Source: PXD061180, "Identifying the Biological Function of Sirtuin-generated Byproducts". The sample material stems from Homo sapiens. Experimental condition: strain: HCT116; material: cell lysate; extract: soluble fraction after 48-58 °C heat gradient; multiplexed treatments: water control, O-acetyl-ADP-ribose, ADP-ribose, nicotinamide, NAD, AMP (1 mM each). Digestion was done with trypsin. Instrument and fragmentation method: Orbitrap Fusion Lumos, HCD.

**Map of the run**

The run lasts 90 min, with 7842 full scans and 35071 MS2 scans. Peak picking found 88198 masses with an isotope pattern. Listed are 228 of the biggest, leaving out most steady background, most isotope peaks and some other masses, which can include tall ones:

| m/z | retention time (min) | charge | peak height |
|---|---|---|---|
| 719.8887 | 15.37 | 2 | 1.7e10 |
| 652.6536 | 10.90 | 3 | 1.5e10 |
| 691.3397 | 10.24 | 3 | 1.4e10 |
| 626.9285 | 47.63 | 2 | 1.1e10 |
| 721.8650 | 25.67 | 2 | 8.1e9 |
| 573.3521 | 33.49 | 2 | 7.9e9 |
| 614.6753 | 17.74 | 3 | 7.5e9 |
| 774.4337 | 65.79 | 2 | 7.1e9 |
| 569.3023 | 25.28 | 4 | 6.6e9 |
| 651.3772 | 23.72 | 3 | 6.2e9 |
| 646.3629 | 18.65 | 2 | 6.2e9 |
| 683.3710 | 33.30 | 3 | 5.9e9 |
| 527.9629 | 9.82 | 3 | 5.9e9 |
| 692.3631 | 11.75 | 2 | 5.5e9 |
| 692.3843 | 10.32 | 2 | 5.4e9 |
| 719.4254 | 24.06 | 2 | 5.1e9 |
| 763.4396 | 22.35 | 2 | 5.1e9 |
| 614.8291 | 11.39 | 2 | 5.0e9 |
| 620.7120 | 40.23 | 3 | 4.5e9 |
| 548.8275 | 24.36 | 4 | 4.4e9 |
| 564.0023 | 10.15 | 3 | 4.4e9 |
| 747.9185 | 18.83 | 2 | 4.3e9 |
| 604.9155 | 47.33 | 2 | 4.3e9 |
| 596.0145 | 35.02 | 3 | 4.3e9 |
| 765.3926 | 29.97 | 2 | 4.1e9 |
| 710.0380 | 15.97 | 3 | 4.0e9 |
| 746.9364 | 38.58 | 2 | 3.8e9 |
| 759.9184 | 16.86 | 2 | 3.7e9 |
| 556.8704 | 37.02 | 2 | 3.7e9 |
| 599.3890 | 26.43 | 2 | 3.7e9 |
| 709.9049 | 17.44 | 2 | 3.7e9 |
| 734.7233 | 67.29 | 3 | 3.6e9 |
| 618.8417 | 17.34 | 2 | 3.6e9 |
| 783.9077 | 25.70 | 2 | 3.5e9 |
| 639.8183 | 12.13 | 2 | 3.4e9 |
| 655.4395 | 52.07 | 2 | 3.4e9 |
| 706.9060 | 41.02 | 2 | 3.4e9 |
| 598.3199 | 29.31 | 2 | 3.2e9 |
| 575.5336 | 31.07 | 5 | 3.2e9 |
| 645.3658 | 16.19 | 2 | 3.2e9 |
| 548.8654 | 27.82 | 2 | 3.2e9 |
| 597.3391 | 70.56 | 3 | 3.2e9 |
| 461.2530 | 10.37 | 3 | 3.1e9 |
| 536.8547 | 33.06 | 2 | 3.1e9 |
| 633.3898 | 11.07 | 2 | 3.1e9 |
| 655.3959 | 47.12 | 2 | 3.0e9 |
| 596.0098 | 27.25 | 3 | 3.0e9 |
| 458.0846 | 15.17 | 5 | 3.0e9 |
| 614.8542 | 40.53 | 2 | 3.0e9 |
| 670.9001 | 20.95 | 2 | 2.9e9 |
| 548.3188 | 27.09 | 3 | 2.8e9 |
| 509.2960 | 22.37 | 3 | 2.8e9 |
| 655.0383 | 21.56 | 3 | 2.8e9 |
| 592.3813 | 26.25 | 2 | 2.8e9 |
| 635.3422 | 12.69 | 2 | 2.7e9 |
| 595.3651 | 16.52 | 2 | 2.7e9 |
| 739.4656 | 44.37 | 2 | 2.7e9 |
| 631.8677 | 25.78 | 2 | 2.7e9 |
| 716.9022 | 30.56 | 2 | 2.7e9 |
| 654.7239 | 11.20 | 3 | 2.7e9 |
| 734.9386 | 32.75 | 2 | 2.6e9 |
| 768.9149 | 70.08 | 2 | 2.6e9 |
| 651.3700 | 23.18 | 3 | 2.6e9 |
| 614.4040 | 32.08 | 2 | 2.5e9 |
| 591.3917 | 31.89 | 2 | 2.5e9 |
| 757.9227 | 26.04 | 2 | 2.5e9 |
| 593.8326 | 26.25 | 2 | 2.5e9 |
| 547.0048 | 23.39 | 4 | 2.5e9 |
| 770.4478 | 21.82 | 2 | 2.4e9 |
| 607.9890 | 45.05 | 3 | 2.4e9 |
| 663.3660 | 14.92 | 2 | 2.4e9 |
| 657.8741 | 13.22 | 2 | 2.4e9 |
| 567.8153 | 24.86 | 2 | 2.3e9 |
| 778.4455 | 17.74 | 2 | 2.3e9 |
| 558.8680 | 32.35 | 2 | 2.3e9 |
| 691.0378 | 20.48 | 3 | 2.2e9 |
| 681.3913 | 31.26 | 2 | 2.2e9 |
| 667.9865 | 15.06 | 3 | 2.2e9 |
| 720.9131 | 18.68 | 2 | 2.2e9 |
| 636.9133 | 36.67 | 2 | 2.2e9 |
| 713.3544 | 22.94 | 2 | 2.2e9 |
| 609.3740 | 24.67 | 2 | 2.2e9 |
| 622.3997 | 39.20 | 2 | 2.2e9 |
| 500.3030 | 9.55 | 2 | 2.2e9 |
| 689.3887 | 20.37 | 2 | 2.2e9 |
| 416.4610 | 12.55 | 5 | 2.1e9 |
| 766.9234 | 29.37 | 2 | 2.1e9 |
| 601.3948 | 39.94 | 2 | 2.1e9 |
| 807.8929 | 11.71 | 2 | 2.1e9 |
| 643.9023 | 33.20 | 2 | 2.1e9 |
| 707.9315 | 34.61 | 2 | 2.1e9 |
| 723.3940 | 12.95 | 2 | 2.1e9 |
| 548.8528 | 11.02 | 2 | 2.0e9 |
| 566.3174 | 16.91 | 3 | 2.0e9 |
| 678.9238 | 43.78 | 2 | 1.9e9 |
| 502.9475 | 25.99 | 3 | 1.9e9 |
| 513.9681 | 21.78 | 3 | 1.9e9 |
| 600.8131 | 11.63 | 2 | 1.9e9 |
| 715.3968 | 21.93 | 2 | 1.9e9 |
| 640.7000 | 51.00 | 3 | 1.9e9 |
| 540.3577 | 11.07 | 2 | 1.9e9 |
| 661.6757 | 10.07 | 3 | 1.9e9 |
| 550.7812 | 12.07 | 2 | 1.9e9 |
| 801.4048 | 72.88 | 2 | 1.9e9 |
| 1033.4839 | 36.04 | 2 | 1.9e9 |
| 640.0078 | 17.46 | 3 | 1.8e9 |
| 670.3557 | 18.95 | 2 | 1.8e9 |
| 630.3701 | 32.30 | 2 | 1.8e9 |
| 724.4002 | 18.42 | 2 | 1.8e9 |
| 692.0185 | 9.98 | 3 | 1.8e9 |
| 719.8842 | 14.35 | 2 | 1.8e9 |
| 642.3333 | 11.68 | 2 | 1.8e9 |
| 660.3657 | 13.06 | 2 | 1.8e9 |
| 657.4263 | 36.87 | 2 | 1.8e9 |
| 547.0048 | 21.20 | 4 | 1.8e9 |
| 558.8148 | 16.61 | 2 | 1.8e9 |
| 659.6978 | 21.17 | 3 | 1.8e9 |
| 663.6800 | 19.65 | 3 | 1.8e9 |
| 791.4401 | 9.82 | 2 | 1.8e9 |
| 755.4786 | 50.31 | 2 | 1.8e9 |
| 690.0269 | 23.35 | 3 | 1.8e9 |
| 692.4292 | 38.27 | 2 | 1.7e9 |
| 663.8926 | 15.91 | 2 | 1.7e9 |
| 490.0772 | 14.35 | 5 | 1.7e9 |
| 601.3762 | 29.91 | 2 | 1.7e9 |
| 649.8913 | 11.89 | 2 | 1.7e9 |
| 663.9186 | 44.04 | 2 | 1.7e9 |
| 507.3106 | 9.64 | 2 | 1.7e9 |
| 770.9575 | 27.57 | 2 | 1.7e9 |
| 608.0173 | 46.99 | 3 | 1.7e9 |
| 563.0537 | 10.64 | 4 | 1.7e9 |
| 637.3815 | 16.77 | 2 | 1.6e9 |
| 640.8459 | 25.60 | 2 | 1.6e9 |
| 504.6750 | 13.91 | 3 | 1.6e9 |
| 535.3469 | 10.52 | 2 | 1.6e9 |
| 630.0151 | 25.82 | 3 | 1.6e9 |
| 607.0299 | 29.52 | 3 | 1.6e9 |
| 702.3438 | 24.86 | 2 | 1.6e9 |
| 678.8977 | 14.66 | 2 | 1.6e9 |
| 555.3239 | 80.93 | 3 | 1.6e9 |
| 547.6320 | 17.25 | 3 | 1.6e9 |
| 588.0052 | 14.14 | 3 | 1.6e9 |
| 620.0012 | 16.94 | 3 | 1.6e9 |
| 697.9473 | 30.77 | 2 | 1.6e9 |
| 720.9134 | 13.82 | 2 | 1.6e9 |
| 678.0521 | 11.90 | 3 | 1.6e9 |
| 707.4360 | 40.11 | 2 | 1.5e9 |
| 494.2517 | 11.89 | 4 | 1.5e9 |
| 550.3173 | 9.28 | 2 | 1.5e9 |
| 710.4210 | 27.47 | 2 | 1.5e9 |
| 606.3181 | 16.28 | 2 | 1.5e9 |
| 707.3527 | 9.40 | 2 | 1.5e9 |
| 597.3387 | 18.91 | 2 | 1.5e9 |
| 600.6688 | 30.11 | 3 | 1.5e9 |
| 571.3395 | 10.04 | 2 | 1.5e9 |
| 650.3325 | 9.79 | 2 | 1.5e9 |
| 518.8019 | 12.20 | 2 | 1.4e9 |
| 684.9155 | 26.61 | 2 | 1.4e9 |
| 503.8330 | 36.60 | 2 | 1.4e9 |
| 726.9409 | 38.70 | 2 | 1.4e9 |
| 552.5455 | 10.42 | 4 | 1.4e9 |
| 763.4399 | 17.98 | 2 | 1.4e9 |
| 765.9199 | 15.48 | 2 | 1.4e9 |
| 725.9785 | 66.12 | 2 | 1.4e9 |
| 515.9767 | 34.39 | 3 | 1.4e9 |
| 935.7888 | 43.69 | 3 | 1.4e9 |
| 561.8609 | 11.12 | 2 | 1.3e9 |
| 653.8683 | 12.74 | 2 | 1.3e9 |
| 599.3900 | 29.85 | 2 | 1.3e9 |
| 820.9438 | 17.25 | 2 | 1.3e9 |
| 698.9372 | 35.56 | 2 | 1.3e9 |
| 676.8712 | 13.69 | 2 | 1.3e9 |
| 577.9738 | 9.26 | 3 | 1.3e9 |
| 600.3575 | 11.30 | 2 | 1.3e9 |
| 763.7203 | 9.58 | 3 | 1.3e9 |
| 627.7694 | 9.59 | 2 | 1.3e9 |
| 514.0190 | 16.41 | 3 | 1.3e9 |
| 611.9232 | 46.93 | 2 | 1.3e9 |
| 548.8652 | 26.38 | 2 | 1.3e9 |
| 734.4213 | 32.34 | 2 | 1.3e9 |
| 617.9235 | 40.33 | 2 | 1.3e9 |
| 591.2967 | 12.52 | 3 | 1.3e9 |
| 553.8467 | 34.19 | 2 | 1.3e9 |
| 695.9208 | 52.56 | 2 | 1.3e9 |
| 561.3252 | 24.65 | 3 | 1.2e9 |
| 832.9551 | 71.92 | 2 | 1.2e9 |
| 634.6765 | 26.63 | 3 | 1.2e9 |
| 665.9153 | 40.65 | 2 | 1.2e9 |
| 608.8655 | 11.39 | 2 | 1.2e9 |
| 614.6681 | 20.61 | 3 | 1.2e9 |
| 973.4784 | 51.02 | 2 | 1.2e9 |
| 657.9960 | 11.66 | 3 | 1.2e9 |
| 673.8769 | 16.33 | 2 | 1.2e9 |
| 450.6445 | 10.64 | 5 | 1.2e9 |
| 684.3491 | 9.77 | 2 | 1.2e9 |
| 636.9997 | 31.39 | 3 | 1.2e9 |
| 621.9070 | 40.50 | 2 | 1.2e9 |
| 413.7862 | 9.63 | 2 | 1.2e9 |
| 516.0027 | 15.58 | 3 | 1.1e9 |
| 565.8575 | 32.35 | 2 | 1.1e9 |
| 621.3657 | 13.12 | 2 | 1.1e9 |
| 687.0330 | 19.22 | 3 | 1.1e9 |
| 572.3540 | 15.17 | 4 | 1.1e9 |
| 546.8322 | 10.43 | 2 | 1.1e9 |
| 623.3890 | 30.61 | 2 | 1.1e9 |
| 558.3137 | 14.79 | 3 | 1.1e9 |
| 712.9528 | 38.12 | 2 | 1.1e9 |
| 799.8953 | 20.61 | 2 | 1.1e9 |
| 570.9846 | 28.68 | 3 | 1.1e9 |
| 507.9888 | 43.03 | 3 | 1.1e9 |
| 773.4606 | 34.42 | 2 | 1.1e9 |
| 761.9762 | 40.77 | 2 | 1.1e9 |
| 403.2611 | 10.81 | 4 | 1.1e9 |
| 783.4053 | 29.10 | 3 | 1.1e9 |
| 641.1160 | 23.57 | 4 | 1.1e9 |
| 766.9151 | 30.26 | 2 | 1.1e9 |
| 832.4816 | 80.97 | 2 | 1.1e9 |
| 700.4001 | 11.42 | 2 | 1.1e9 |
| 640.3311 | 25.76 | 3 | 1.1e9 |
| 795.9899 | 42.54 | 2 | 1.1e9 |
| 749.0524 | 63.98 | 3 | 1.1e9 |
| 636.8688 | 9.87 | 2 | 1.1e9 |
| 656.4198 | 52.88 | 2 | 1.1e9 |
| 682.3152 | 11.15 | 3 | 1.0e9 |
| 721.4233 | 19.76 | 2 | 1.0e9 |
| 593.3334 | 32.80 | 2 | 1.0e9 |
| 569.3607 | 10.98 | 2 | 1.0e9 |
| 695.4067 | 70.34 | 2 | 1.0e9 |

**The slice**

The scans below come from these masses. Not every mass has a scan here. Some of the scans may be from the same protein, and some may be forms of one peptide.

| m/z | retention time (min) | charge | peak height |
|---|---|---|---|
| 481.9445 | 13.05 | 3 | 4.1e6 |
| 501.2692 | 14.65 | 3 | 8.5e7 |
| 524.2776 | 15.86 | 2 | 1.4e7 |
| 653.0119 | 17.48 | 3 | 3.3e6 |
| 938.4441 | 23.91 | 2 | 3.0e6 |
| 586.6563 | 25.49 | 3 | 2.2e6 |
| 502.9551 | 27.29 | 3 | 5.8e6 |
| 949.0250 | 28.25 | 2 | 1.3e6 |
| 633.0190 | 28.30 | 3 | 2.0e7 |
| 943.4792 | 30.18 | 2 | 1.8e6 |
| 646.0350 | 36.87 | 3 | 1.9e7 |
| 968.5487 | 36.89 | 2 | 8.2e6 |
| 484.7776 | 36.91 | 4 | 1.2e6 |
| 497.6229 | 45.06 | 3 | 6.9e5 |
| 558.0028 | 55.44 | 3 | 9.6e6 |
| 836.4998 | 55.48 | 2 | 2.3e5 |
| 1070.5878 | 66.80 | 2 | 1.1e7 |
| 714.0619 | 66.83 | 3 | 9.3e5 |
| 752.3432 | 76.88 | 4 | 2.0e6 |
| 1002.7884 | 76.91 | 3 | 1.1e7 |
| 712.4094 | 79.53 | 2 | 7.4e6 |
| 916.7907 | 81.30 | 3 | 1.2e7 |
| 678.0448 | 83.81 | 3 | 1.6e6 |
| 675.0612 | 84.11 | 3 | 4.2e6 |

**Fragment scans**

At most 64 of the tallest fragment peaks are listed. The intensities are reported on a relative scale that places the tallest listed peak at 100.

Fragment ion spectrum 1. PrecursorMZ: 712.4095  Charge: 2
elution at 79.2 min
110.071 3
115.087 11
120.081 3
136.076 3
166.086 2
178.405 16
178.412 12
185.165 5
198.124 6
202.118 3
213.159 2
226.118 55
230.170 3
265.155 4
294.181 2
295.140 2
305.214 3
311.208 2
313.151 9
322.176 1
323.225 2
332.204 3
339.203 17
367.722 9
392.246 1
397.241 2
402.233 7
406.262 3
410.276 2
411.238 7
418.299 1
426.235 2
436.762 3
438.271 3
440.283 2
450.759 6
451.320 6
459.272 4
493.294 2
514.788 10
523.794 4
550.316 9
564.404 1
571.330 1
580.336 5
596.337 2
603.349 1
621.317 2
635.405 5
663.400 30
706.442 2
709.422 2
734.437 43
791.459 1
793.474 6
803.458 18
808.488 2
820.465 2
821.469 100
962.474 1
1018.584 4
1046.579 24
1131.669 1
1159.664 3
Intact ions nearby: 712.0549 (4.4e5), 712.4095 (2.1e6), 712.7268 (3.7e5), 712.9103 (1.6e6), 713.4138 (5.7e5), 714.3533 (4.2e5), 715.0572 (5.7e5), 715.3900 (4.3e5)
Candidates: {"[TMTpro]-TSGLASPQLVF": "very strong"}
Protein: Elongation factor-like GTPase 1 (EFL1, Q7Z2Z2)
Matched peaks: y1 (166.09), y2 (265.16), y5 (603.35), b1 (406.26), b2 (493.29), b3 (550.32), b4 (663.40), b5 (734.44), b6 (821.47), b8 (1046.58), b9 (1159.66), b6-H2O (803.46), a4 (635.41), a5 (706.44), a6 (793.47), a8 (1018.58), a9 (1131.67), int LV-CO (185.17), int PQ-CO (198.12), int LV (213.16), int PQ (226.12), int SPQ-H2O (295.14), int SPQ (313.15), int PQL (339.20), int SPQL (426.24), int PQLV (438.27), Imm-F (120.08), tag ion (305.21)

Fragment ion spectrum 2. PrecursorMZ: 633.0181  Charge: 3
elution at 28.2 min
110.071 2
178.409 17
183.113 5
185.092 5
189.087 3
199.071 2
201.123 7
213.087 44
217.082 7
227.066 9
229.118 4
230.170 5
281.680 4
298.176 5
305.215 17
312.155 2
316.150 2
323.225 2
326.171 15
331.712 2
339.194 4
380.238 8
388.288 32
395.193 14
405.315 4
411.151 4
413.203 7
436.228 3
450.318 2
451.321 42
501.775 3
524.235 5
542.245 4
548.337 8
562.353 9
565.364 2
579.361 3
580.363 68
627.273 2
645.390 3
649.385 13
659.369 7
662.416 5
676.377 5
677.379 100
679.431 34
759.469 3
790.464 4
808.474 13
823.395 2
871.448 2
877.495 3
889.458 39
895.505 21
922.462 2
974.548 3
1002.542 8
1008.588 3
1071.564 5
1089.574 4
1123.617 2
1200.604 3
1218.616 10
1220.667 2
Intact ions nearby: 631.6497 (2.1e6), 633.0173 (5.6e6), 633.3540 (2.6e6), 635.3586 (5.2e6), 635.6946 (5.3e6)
Candidates: {"[Acetyl]-SDK[TMTpro]PDLSEVEK[TMTpro]": "very strong"}
Protein: Thymosin beta-15A (TMSB15A, P0CG34)
Matched peaks: y1 (451.32), y2 (580.36), y3 (679.43), y4 (808.47), y5 (895.51), y6 (1008.59), y7 (1123.62), y8 (1220.67), b3 (677.38), b3++ (339.19), b5 (889.46), b6 (1002.54), b6++ (501.78), b7 (1089.57), b8 (1218.62), y2-H2O (562.35), y2-H2O++ (281.68), y4-H2O (790.46), y5-H2O (877.50), b2-H2O (227.07), b3-H2O (659.37), b5-H2O (871.45), b5-H2O++ (436.23), b7-H2O (1071.56), b8-H2O (1200.60), a2 (217.08), a3 (649.39), a6 (974.55), int LS-H2O (183.11), int PD-CO (185.09), int LS (201.12), int PD (213.09), int DL (229.12), int DLS (316.15), int PDL (326.17), int PDLS (413.20), int PDLSE (542.25), int DK[TMTpro] (548.34), int DK[TMTpro]P (645.39), tag ion (305.22)

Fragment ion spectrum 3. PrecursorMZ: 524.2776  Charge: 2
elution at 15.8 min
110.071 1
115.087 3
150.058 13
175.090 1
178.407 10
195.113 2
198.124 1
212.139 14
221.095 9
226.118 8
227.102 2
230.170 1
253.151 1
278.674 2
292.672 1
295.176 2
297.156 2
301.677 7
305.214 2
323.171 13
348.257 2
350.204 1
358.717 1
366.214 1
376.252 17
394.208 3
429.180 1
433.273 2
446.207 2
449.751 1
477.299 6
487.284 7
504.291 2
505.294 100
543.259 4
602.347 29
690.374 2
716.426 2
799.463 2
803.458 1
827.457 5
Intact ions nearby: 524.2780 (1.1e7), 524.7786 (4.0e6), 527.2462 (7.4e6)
Candidates: {"[TMTpro]-AEPPQAM": "strong"}
Protein: Interleukin enhancer-binding factor 3 (ILF3, Q12906)
Matched peaks: y1 (150.06), y2 (221.10), y4 (446.21), y5 (543.26), b1 (376.25), b2 (505.29), b3 (602.35), b5 (827.46), y4-NH3 (429.18), b2-H2O (487.28), a1 (348.26), a2 (477.30), a5 (799.46), int PP (195.11), int PQ-CO (198.12), int PQ (226.12), int EP (227.10), int PQA (297.16), int PPQ (323.17), int PPQA (394.21), tag ion (305.21)

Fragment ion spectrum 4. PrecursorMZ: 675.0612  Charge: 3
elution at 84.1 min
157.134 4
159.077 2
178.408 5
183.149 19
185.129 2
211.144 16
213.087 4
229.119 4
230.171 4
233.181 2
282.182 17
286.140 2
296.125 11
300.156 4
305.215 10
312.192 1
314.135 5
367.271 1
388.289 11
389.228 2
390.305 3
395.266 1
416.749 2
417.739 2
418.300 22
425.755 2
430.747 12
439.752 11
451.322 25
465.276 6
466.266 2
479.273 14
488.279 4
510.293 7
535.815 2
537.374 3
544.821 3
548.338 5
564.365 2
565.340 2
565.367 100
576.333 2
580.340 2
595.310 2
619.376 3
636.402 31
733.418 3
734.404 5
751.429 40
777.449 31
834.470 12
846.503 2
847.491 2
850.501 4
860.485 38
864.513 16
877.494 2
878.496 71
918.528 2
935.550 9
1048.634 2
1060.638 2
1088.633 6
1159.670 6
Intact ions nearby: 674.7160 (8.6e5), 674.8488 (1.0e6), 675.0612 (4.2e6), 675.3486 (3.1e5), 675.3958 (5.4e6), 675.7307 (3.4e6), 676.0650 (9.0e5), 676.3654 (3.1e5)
Candidates: {"[TMTpro]-LFPDTPLALDANK[TMTpro]": "very strong"}
Protein: Interleukin enhancer-binding factor 3 (ILF3, Q12906)
Matched peaks: y1 (451.32), y3 (636.40), y4 (751.43), y5 (864.51), y6 (935.55), y7 (1048.63), b1 (418.30), b2 (565.37), b4 (777.45), b5 (878.50), b7 (1088.63), b8 (1159.67), y2-NH3 (548.34), y3-NH3 (619.38), y4-H2O (733.42), y4-NH3 (734.40), y5-H2O (846.50), y5-NH3 (847.49), y6-NH3 (918.53), b5-H2O (860.49), a1 (390.31), a2 (537.37), a5 (850.50), a7 (1060.64), int LA-CO (157.13), int PL-CO (183.15), int LA (185.13), int PL (211.14), int PD (213.09), int LD (229.12), int PLA (282.18), int PDT-H2O (296.13), int ALD (300.16), int TPL (312.19), int PDT (314.14), int PLAL (395.27), int PLALD (510.29), int PDTPLA (595.31), tag ion (305.22)

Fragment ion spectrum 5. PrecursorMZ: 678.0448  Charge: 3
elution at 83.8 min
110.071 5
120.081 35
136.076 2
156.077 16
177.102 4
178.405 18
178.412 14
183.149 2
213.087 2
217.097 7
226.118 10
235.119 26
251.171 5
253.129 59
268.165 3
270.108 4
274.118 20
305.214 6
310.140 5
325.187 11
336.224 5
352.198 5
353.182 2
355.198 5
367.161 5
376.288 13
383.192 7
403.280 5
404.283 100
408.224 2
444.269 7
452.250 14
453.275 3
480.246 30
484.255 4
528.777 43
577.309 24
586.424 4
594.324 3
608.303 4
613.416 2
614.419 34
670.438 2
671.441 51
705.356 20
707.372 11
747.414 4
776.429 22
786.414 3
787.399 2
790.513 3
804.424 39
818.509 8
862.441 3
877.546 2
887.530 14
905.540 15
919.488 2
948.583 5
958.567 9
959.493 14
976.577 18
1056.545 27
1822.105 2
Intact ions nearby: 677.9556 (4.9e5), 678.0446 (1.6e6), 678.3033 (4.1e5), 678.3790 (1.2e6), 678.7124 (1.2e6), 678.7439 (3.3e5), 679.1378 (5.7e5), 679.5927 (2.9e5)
Candidates: {"[TMTpro]-VPLGFSAPPDGLPQVPH": "very strong"}
Protein: Elongation factor-like GTPase 1 (EFL1, Q7Z2Z2)
Matched peaks: y1 (156.08), y2 (253.13), y3 (352.20), y5 (577.31), y7 (747.41), y8 (862.44), y9 (959.49), y9++ (480.25), y10 (1056.55), y10++ (528.78), b1 (404.28), b3 (614.42), b4 (671.44), b5 (818.51), b6 (905.54), b7 (976.58), y2-H2O (235.12), b6-H2O (887.53), b7-H2O (958.57), a1 (376.29), a3 (586.42), a5 (790.51), a6 (877.55), a7 (948.58), int PD (213.09), int PQ (226.12), int PLG (268.17), int PDG (270.11), int PPD (310.14), int PQV (325.19), int SAPP (353.18), int PPDG (367.16), int PDGL (383.19), int PDGLPQ (608.30), Imm-H (110.07), Imm-F (120.08), tag ion (305.21)

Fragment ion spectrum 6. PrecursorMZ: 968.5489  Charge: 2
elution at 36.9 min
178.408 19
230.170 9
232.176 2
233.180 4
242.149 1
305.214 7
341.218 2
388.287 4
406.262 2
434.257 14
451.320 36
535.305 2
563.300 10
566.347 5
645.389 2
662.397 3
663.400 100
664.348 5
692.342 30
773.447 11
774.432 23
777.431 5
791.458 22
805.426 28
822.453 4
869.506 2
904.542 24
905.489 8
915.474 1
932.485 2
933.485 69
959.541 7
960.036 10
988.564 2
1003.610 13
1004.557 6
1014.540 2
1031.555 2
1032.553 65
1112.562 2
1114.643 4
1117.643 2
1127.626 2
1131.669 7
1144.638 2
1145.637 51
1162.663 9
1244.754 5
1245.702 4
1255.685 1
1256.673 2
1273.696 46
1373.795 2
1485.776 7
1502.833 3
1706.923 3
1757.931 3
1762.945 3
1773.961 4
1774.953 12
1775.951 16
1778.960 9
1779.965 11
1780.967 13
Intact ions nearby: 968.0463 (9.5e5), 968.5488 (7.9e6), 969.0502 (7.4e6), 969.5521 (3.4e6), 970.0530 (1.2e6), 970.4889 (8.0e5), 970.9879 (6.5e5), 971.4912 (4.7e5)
Candidates: {"[TMTpro]-EEELQVIQPDK[TMTpro]": "very strong"}
Protein: Tyrosine-protein phosphatase non-receptor type substrate 1 (SIRPA, P78324) (or a close relative)
Matched peaks: y1 (451.32), y2 (566.35), y3 (663.40), y4 (791.46), y5 (904.54), y6 (1003.61), y7 (1131.67), y8 (1244.75), y9 (1373.80), y10 (1502.83), b1 (434.26), b2 (563.30), b3 (692.34), b4 (805.43), b5 (933.49), b6 (1032.55), b7 (1145.64), b8 (1273.70), b10 (1485.78), y3-H2O (645.39), y4-H2O (773.45), y4-NH3 (774.43), y7-NH3 (1114.64), b5-H2O (915.47), b6-H2O (1014.54), b7-H2O (1127.63), b8-H2O (1255.69), b8-NH3 (1256.67), a1 (406.26), a2 (535.31), a3 (664.35), a4 (777.43), a5 (905.49), a6 (1004.56), a7 (1117.64), a8 (1245.70), p-H2O++ (959.54), p-NH3++ (960.04), int LQ (242.15), int LQV (341.22), tag ion (305.21)

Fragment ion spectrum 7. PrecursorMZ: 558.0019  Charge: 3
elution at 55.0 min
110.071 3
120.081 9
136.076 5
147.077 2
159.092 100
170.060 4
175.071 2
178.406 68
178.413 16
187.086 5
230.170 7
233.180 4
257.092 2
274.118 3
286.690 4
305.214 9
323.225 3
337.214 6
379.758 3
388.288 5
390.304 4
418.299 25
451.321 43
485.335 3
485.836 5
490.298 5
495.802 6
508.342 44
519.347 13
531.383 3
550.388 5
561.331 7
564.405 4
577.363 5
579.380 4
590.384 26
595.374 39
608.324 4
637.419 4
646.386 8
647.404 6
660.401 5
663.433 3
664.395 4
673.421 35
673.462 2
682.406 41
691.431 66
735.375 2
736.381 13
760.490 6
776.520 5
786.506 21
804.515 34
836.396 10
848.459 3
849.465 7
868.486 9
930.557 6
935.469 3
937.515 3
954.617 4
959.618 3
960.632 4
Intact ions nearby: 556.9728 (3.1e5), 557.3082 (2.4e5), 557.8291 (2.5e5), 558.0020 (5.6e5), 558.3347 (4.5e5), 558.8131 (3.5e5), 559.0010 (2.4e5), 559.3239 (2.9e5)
Candidates: {"[TMTpro]-ITATIWSSGK[TMTpro]": "very strong"}
Protein: TATA box-binding protein-like 1 (TBPL1, P62380)
Matched peaks: y1 (451.32), y2 (508.34), y3 (595.37), y4 (682.41), y5 (868.49), b1 (418.30), b2 (519.35), b3 (590.38), b4 (691.43), b5 (804.52), y3-H2O (577.36), y4-H2O (664.40), b4-H2O (673.42), b5-H2O (786.51), a1 (390.30), a4 (663.43), a5 (776.52), int SS-CO (147.08), int SS (175.07), int WS (274.12), Imm-W (159.09), tag ion (305.21)

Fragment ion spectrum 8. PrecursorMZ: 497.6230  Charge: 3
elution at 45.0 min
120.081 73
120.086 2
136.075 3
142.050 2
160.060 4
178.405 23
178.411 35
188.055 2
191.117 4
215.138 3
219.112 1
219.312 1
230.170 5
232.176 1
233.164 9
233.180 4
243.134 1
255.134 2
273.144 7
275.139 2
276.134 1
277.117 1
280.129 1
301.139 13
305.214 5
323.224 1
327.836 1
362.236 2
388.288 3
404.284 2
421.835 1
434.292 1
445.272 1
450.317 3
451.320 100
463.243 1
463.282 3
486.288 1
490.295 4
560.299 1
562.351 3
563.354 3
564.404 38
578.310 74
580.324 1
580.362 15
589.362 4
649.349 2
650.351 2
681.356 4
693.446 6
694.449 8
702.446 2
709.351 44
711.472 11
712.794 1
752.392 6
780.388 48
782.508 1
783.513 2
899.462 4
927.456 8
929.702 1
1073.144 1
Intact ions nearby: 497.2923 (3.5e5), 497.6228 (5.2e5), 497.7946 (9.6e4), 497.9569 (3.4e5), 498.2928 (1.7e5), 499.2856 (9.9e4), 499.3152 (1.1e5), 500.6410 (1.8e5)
Candidates: {"[TMTpro]-GTDMAFLK[TMTpro]": "very strong"}
Protein: rRNA N(6)-adenosine-methyltransferase METTL5 (METTL5, Q9NRN9)
Matched peaks: y1 (451.32), y2 (564.40), y3 (711.47), y4 (782.51), b1 (362.24), b2 (463.28), b3 (578.31), b4 (709.35), b5 (780.39), b6 (927.46), y1-NH3 (434.29), y3-NH3 (694.45), b2-H2O (445.27), b3-H2O (560.30), a4 (681.36), a5 (752.39), a6 (899.46), int AF-CO (191.12), int AF (219.11), Imm-F (120.08), tag ion (305.21)

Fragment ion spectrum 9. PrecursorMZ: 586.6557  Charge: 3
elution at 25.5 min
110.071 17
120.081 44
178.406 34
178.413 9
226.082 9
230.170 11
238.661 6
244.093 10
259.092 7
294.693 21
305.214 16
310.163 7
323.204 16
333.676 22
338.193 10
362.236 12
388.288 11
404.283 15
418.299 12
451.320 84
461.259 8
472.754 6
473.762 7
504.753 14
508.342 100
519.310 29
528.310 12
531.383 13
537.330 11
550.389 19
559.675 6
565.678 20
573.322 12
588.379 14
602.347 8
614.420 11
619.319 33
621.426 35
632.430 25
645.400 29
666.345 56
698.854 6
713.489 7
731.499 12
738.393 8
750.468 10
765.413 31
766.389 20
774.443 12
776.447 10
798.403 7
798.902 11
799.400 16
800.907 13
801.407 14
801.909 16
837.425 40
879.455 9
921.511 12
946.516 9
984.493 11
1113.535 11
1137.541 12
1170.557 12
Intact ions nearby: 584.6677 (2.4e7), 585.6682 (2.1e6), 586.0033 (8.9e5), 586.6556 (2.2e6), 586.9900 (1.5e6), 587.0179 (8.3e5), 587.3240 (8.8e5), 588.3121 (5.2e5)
Candidates: {"[TMTpro]-VDM[Oxidation]VNEEIGK[TMTpro]": "very strong"}
Protein: Elongation factor-like GTPase 1 (EFL1, Q7Z2Z2)
Matched peaks: y1 (451.32), y2 (508.34), y3 (621.43), y4 (750.47), b1 (404.28), b2 (519.31), b3 (666.35), b4 (765.41), b5 (879.46), b7 (1137.54), b3-CH4SO (602.35), tag ion (305.21)
Another precursor seems to contribute: [TMTpro]-GPC[Carbamidomethyl]FAFEGHK[TMTpro] (3+, m/z 586.65): y2 (588.38), b3 (619.32), y3 (645.40), b4 (766.39), y4 (774.44), b5 (837.43), y5 (921.51), b6 (984.49), b7 (1113.54), b8 (1170.56)

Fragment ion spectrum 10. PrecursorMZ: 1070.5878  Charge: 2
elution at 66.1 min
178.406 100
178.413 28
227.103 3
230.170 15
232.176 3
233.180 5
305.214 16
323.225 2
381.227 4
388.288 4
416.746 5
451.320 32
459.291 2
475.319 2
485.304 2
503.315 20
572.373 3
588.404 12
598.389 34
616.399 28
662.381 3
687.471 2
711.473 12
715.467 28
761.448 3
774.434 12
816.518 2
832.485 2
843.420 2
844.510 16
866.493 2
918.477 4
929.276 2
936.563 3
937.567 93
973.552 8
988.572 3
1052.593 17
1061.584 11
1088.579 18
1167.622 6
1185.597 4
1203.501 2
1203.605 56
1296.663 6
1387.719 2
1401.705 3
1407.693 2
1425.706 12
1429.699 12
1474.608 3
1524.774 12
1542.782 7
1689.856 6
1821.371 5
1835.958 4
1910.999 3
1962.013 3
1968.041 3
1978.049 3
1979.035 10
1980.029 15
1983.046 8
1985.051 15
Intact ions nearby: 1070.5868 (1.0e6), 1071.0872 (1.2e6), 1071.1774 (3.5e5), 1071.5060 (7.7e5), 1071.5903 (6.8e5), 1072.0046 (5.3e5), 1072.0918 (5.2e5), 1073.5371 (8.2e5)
Candidates: {"[TMTpro]-PTIVEEDDPELFK[TMTpro]": "very strong"}
Protein: DnaJ homolog subfamily C member 8 (DNAJC8, O75937)
Matched peaks: y1 (451.32), y2 (598.39), y3 (711.47), y5 (937.57), y6 (1052.59), y7 (1167.62), y8 (1296.66), y9 (1425.71), y10 (1524.77), b2 (503.32), b3 (616.40), b4 (715.47), b5 (844.51), b6 (973.55), b7 (1088.58), b8 (1203.61), b10 (1429.70), b11 (1542.78), b12 (1689.86), y9-H2O (1407.69), b2-H2O (485.30), b8-H2O (1185.60), a2 (475.32), a3 (588.40), a4 (687.47), a5 (816.52), a10 (1401.71), p-H2O++ (1061.58), int PE (227.10), tag ion (305.21)

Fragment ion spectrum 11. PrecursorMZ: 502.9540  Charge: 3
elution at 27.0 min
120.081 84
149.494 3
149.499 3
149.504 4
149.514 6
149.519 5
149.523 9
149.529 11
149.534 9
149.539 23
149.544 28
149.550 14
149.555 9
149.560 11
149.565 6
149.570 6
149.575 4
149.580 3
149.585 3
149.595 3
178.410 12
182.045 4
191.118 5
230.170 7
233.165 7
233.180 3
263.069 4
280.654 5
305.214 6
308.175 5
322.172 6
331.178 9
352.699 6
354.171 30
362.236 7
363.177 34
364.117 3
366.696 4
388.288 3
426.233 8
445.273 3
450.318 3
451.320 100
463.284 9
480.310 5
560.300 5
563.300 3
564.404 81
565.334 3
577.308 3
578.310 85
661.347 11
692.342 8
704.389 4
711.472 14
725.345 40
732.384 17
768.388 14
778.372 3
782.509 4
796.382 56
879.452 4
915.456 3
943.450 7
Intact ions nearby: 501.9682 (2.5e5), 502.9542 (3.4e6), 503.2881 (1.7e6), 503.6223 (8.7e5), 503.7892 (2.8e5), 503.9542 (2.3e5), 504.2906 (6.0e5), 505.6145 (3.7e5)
Compared with scan 8, the neutral mass is about 15.99 Da heavier. The peaks in common include scan 8's b1, b2, b3, y1, y2, y3 and y4. Shifted by that mass: scan 8's b4 to 725.35, b5 to 796.38, b6 to 943.45.
Candidates: {"[TMTpro]-GTDM[Oxidation]AFLK[TMTpro]": "very strong"}
Protein: rRNA N(6)-adenosine-methyltransferase METTL5 (METTL5, Q9NRN9)
Matched peaks: y1 (451.32), y2 (564.40), y3 (711.47), y4 (782.51), b1 (362.24), b2 (463.28), b3 (578.31), b4 (725.35), b5 (796.38), b6 (943.45), b2-H2O (445.27), b3-H2O (560.30), b4-CH4SO (661.35), b5-CH4SO (732.38), b5-H2O (778.37), b6-CH4SO (879.45), a5 (768.39), a6 (915.46), int DM[Oxidation] (263.07), int TDM[Oxidation] (364.12), Imm-F (120.08), tag ion (305.21)

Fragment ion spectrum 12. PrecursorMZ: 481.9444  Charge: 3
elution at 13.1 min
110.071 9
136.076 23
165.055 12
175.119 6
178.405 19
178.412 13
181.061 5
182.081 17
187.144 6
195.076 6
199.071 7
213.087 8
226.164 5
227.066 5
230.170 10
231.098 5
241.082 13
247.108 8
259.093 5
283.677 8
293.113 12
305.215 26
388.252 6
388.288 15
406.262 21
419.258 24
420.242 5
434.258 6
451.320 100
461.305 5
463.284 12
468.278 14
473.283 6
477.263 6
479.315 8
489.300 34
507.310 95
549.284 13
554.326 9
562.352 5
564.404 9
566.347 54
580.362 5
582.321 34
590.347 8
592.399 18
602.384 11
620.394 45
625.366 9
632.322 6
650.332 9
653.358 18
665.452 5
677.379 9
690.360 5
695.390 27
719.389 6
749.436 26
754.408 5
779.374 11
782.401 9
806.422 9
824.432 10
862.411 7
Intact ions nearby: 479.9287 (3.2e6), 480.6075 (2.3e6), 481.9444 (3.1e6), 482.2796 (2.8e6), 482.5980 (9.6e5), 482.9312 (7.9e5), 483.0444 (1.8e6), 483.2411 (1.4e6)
Candidates: {"[TMTpro]-TTIEEDK[TMTpro]": "very strong"}
Protein: Actin-histidine N-methyltransferase (SETD3, Q86TU7)
Matched peaks: y1 (451.32), y1++ (226.16), y2 (566.35), y2++ (283.68), y3 (695.39), y4 (824.43), b1 (406.26), b2 (507.31), b3 (620.39), b4 (749.44), y3-H2O (677.38), y4-H2O (806.42), b2-H2O (489.30), b3-H2O (602.38), a2 (479.32), a3 (592.40), int EE-CO (231.10), int EE-H2O (241.08), int EE (259.09), tag ion (305.22)

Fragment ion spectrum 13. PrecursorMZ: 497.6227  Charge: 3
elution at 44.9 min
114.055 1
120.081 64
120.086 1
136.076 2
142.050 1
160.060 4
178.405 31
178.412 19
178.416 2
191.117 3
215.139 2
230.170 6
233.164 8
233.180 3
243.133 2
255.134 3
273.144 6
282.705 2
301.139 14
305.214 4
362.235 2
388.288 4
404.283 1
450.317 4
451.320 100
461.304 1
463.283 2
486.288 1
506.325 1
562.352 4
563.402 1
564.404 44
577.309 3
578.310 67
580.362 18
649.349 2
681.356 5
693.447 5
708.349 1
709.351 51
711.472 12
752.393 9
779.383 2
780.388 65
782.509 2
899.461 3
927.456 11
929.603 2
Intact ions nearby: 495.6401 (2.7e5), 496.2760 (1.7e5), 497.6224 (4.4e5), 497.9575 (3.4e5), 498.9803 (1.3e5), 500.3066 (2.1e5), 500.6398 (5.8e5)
The same precursor as scan 8 and at about the same time. The peaks in common include scan 8's b3, b4, b5, b6, y1, y2, y3 and y4.
Candidates: {"[TMTpro]-GTDMAFLK[TMTpro]": "very strong"}
Protein: rRNA N(6)-adenosine-methyltransferase METTL5 (METTL5, Q9NRN9)
Matched peaks: y1 (451.32), y2 (564.40), y2++ (282.71), y3 (711.47), y4 (782.51), b1 (362.24), b2 (463.28), b3 (578.31), b4 (709.35), b5 (780.39), b6 (927.46), a4 (681.36), a5 (752.39), a6 (899.46), Imm-F (120.08), tag ion (305.21)

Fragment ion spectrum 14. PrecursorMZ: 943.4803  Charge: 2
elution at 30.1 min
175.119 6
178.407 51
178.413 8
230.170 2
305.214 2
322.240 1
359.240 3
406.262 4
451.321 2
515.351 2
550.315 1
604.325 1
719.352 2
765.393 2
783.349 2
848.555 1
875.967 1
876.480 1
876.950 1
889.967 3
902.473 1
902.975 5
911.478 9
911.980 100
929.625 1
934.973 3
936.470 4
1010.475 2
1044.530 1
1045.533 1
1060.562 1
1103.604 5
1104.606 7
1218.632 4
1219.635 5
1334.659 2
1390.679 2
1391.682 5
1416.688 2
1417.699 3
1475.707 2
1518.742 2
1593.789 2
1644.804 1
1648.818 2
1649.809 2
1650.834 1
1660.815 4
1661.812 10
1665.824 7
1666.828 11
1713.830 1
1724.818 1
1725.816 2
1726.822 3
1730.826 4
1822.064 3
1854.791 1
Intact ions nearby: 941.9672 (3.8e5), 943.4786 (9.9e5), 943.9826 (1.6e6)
Candidates: {"[TMTpro]-TM[Oxidation]DDLNLSTSEALR": "strong"}
Protein: Diacylglycerol kinase alpha (DGKA, P23743)
Matched peaks: y1 (175.12), y3 (359.24), y8 (876.48), y10 (1103.60), y11 (1218.63), b1 (406.26), b4 (783.35), b6 (1010.48), y13-CH4SO (1416.69), b3-CH4SO (604.33), b4-CH4SO (719.35), p-CH4SO++ (911.48), tag ion (305.21), y11 isotope (1219.64), y13-CH4SO isotope (1417.70)

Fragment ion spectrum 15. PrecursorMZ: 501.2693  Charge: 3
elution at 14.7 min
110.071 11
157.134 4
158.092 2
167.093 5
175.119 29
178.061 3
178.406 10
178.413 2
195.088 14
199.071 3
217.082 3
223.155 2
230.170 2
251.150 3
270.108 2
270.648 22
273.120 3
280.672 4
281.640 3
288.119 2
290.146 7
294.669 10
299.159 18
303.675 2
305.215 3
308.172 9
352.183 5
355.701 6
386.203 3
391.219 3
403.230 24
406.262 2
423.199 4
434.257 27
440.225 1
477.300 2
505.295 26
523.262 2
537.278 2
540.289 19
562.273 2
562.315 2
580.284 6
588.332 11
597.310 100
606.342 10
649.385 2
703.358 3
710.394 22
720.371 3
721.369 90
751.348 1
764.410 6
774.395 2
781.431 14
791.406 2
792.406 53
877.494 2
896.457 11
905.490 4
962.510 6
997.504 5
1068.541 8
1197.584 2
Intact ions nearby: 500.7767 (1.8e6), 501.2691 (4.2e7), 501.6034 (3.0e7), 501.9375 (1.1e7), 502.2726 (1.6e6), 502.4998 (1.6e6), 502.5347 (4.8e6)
Candidates: {"[TMTpro]-EATDAIGHLDR": "very strong"}
Protein: Interleukin enhancer-binding factor 3 (ILF3, Q12906)
Matched peaks: y1 (175.12), y2 (290.15), y3 (403.23), y4 (540.29), y4++ (270.65), y5 (597.31), y5++ (299.16), y6 (710.39), y6++ (355.70), y7 (781.43), y7++ (391.22), y8 (896.46), y9 (997.50), y10 (1068.54), b1 (434.26), b2 (505.30), b3 (606.34), b4 (721.37), b5 (792.41), b6 (905.49), b7 (962.51), y1-NH3 (158.09), y2-NH3 (273.12), y3-NH3 (386.20), y4-NH3 (523.26), y5-NH3 (580.28), y7-NH3 (764.41), b3-H2O (588.33), b4-H2O (703.36), b5-H2O (774.40), a1 (406.26), a2 (477.30), a6 (877.49), int GH-CO (167.09), int GH (195.09), int TD-H2O (199.07), int TD (217.08), int HL-CO (223.16), int HL (251.15), int ATD-H2O (270.11), int ATD (288.12), int IGH (308.17), int GHLD (423.20), Imm-H (110.07), tag ion (305.22)

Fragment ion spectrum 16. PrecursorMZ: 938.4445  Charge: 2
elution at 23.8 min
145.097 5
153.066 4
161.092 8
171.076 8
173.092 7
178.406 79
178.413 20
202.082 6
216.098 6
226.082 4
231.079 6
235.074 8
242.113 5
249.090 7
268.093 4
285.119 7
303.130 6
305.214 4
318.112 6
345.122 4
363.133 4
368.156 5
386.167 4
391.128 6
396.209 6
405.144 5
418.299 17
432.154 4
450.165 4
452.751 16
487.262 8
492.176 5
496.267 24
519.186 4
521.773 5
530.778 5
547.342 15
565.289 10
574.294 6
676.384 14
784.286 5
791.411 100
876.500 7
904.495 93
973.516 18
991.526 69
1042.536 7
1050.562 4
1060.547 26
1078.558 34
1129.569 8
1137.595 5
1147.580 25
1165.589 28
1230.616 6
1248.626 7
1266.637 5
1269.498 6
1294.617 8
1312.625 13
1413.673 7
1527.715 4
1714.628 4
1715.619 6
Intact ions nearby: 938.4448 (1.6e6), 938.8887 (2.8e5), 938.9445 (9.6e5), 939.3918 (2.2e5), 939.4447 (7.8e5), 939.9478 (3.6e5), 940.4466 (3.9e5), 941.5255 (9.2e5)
Candidates: {"[TMTpro]-LEEDISSSM[Oxidation]TNSTAA": "very strong"}
Protein: Poly(rC)-binding protein 2 (PCBP2, Q15366)
Matched peaks: y2 (161.09), b1 (418.30), b2 (547.34), b3 (676.38), b4 (791.41), b5 (904.50), b6 (991.53), b7 (1078.56), b8 (1165.59), b9 (1312.63), b10 (1413.67), b11 (1527.72), b6-H2O (973.52), b7-H2O (1060.55), b8-H2O (1147.58), b9-CH4SO (1248.63), b9-H2O (1294.62), a5 (876.50), a7 (1050.56), a8 (1137.60), int TA-CO (145.10), int TA (173.09), int NS (202.08), int TN (216.10), int M[Oxidation]T-H2O (231.08), int SM[Oxidation] (235.07), int M[Oxidation]T (249.09), int TNS-H2O (285.12), int TNS (303.13), int M[Oxidation]TN-H2O (345.12), int M[Oxidation]TN (363.13), int SM[Oxidation]TN (450.17), tag ion (305.21)

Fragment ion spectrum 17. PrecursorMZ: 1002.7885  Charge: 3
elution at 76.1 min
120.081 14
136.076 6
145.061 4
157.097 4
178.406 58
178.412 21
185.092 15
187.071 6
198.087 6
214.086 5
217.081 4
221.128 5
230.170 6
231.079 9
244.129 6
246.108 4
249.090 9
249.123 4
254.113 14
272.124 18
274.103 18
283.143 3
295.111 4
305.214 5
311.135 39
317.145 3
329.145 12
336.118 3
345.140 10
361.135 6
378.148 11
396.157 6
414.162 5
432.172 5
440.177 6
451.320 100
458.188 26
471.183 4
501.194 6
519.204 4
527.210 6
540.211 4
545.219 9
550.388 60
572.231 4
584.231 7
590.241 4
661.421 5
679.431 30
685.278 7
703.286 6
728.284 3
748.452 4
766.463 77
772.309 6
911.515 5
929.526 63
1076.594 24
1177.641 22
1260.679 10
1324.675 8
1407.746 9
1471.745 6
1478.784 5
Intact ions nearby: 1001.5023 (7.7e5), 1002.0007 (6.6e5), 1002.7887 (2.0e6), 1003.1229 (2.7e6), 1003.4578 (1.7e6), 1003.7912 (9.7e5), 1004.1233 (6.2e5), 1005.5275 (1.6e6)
Candidates: {"[Acetyl]-AASGESGTSGGGGSTEEAFM[Oxidation]TFYSEVK[TMTpro]": "very strong"}
Protein: DnaJ homolog subfamily C member 8 (DNAJC8, O75937)
Matched peaks: y1 (451.32), y2 (550.39), y3 (679.43), y4 (766.46), y5 (929.53), y6 (1076.59), y7 (1177.64), y8 (1324.68), y9 (1471.75), b2 (185.09), b3 (272.12), b4 (329.15), b5 (458.19), b6 (545.22), b8 (703.29), y3-H2O (661.42), y4-H2O (748.45), y5-H2O (911.52), y8-CH4SO (1260.68), y9-CH4SO (1407.75), y10-CH4SO (1478.78), b3-H2O (254.11), b4-H2O (311.14), b5-H2O (440.18), b6-H2O (527.21), b7-H2O (584.23), b8-H2O (685.28), b9-H2O (772.31), a2 (157.10), a3 (244.13), int SG (145.06), int GE (187.07), int ES (217.08), int TF-CO (221.13), int M[Oxidation]T-H2O (231.08), int SGT (246.11), int M[Oxidation]T (249.09), int TF (249.12), int SGE (274.10), int FM[Oxidation] (295.11), int ASGE (345.14), int SGES (361.14), int FM[Oxidation]T-H2O (378.15), int FM[Oxidation]T (396.16), Imm-F (120.08), Imm-Y (136.08), tag ion (305.21)

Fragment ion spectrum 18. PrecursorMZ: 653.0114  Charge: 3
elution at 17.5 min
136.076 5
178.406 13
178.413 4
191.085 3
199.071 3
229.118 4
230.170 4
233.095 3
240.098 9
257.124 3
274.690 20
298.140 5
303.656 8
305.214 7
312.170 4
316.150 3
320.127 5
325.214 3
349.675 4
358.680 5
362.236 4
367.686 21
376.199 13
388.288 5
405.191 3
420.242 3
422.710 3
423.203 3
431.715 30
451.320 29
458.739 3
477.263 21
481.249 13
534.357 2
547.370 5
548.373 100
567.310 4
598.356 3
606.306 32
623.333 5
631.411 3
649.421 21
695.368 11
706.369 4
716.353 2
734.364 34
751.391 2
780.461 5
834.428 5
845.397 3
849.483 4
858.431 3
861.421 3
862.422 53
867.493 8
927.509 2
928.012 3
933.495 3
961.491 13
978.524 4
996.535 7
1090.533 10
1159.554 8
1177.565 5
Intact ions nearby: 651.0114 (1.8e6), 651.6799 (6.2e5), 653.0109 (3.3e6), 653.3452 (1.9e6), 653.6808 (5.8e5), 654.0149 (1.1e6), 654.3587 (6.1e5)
Candidates: {"[TMTpro]-GDEQQVESMTPK[TMTpro]": "very strong"}
Protein: Elongation factor-like GTPase 1 (EFL1, Q7Z2Z2)
Matched peaks: y1 (451.32), y2 (548.37), y2++ (274.69), y3 (649.42), y3++ (325.21), y4 (780.46), y5 (867.49), y6 (996.54), b1 (362.24), b2 (477.26), b3 (606.31), b4 (734.36), b5 (862.42), b6 (961.49), b7 (1090.53), b8 (1177.57), y3-H2O (631.41), y5-H2O (849.48), y6-H2O (978.52), b4-H2O (716.35), b5-NH3 (845.40), b8-H2O (1159.55), a4 (706.37), a5 (834.43), a6 (933.50), int VE (229.12), int MT (233.10), int QQ (257.12), int VES-H2O (298.14), int VES (316.15), int SMT (320.13), tag ion (305.21)

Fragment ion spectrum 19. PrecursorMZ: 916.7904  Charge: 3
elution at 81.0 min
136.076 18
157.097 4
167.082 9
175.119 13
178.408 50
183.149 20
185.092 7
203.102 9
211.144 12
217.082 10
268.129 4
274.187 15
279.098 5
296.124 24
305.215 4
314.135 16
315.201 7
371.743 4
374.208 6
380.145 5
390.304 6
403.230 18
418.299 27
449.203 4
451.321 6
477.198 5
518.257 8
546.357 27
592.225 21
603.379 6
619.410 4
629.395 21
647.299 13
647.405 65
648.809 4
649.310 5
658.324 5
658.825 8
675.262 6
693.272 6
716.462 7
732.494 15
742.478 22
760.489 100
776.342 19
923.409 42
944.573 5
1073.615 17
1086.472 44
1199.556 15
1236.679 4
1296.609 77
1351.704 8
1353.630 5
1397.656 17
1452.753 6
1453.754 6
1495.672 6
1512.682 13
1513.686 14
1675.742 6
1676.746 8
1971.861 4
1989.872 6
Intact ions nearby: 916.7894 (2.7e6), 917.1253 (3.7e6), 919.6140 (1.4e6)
Candidates: {"[TMTpro]-IQTLPSEYDTPLYFEEDEVR": "very strong"}
Protein: Actin-histidine N-methyltransferase (SETD3, Q86TU7)
Matched peaks: y1 (175.12), y2 (274.19), y3 (403.23), y4 (518.26), y5 (647.30), y6 (776.34), y7 (923.41), y8 (1086.47), y9 (1199.56), y10 (1296.61), y10++ (648.81), y11 (1397.66), y12 (1512.68), y13 (1675.74), b1 (418.30), b2 (546.36), b3 (647.41), b4 (760.49), b6 (944.57), b7 (1073.62), b8 (1236.68), b9 (1351.70), b10 (1452.75), y16-NH3 (1971.86), b3-H2O (629.40), b4-H2O (742.48), a1 (390.30), a3 (619.41), a4 (732.49), int PS-CO (157.10), int PS-H2O (167.08), int LP-CO (183.15), int PS (185.09), int LP (211.14), int SE (217.08), int YD (279.10), int PSE-H2O (296.12), int PSE (314.14), int PLY (374.21), int SEY (380.15), int PSEY (477.20), int PSEYD (592.23), int PSEYDT (693.27), Imm-Y (136.08), tag ion (305.22), y10++ isotope (649.31), b10 isotope (1453.75), y12 isotope (1513.69), y13 isotope (1676.75)

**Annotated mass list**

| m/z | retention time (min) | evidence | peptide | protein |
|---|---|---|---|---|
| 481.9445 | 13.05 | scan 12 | [TMTpro]-TTIEEDK[TMTpro] | SETD3 |
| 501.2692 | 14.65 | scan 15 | [TMTpro]-EATDAIGHLDR | ILF3 |
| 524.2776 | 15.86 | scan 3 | [TMTpro]-AEPPQAM | ILF3 |
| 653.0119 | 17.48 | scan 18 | [TMTpro]-GDEQQVESMTPK[TMTpro] | EFL1 |
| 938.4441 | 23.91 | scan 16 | [TMTpro]-LEEDISSSM[Oxidation]TNSTAA | PCBP2 |
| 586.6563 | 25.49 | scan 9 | [TMTpro]-VDM[Oxidation]VNEEIGK[TMTpro] | EFL1 |
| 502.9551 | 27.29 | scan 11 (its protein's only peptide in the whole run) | [TMTpro]-GTDM[Oxidation]AFLK[TMTpro] | METTL5 (rests on one peptide) |
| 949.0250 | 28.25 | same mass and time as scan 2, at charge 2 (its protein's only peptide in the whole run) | [Acetyl]-SDK[TMTpro]PDLSEVEK[TMTpro] | TMSB15A (rests on one peptide) |
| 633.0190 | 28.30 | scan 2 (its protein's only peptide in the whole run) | [Acetyl]-SDK[TMTpro]PDLSEVEK[TMTpro] | TMSB15A (rests on one peptide) |
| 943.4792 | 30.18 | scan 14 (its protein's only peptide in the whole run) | [TMTpro]-TM[Oxidation]DDLNLSTSEALR | DGKA (rests on one peptide) |
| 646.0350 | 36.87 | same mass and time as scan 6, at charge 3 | [TMTpro]-EEELQVIQPDK[TMTpro] | SIRPA (or a close relative) |
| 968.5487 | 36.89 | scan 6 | [TMTpro]-EEELQVIQPDK[TMTpro] | SIRPA (or a close relative) |
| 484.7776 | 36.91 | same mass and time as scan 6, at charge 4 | [TMTpro]-EEELQVIQPDK[TMTpro] | SIRPA (or a close relative) |
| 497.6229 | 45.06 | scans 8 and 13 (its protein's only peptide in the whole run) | [TMTpro]-GTDMAFLK[TMTpro] | METTL5 (rests on one peptide) |
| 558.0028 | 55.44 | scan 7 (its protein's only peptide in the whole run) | [TMTpro]-ITATIWSSGK[TMTpro] | TBPL1 (rests on one peptide) |
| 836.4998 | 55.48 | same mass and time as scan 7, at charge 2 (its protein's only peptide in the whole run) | [TMTpro]-ITATIWSSGK[TMTpro] | TBPL1 (rests on one peptide) |
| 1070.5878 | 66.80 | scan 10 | [TMTpro]-PTIVEEDDPELFK[TMTpro] | DNAJC8 |
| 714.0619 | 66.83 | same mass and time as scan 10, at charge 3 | [TMTpro]-PTIVEEDDPELFK[TMTpro] | DNAJC8 |
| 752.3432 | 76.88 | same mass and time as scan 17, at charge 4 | [Acetyl]-AASGESGTSGGGGSTEEAFM[Oxidation]TFYSEVK[TMTpro] | DNAJC8 |
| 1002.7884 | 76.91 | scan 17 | [Acetyl]-AASGESGTSGGGGSTEEAFM[Oxidation]TFYSEVK[TMTpro] | DNAJC8 |
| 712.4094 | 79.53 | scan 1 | [TMTpro]-TSGLASPQLVF | EFL1 |
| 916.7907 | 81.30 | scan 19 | [TMTpro]-IQTLPSEYDTPLYFEEDEVR | SETD3 |
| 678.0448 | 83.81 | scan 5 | [TMTpro]-VPLGFSAPPDGLPQVPH | EFL1 |
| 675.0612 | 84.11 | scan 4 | [TMTpro]-LFPDTPLALDANK[TMTpro] | ILF3 |

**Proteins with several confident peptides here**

- Scans 1, 5, 9 and 18: 4 peptides of Elongation factor-like GTPase 1 (EFL1, Q7Z2Z2). These scans cover residues 482-493, 538-554, 702-711 and 1044-1054 of its 1120 residues.
- Scans 3, 4 and 15: 3 peptides of Interleukin enhancer-binding factor 3 (ILF3, Q12906). These scans cover residues 298-308, 397-403 and 588-600 of its 894 residues.
- Scans 10 and 17: 2 peptides of DnaJ homolog subfamily C member 8 (DNAJC8, O75937). These scans cover residues 2-28 and 147-159 of its 253 residues.
- Scans 12 and 19: 2 peptides of Actin-histidine N-methyltransferase (SETD3, Q86TU7). These scans cover residues 176-195 and 443-449 of its 594 residues.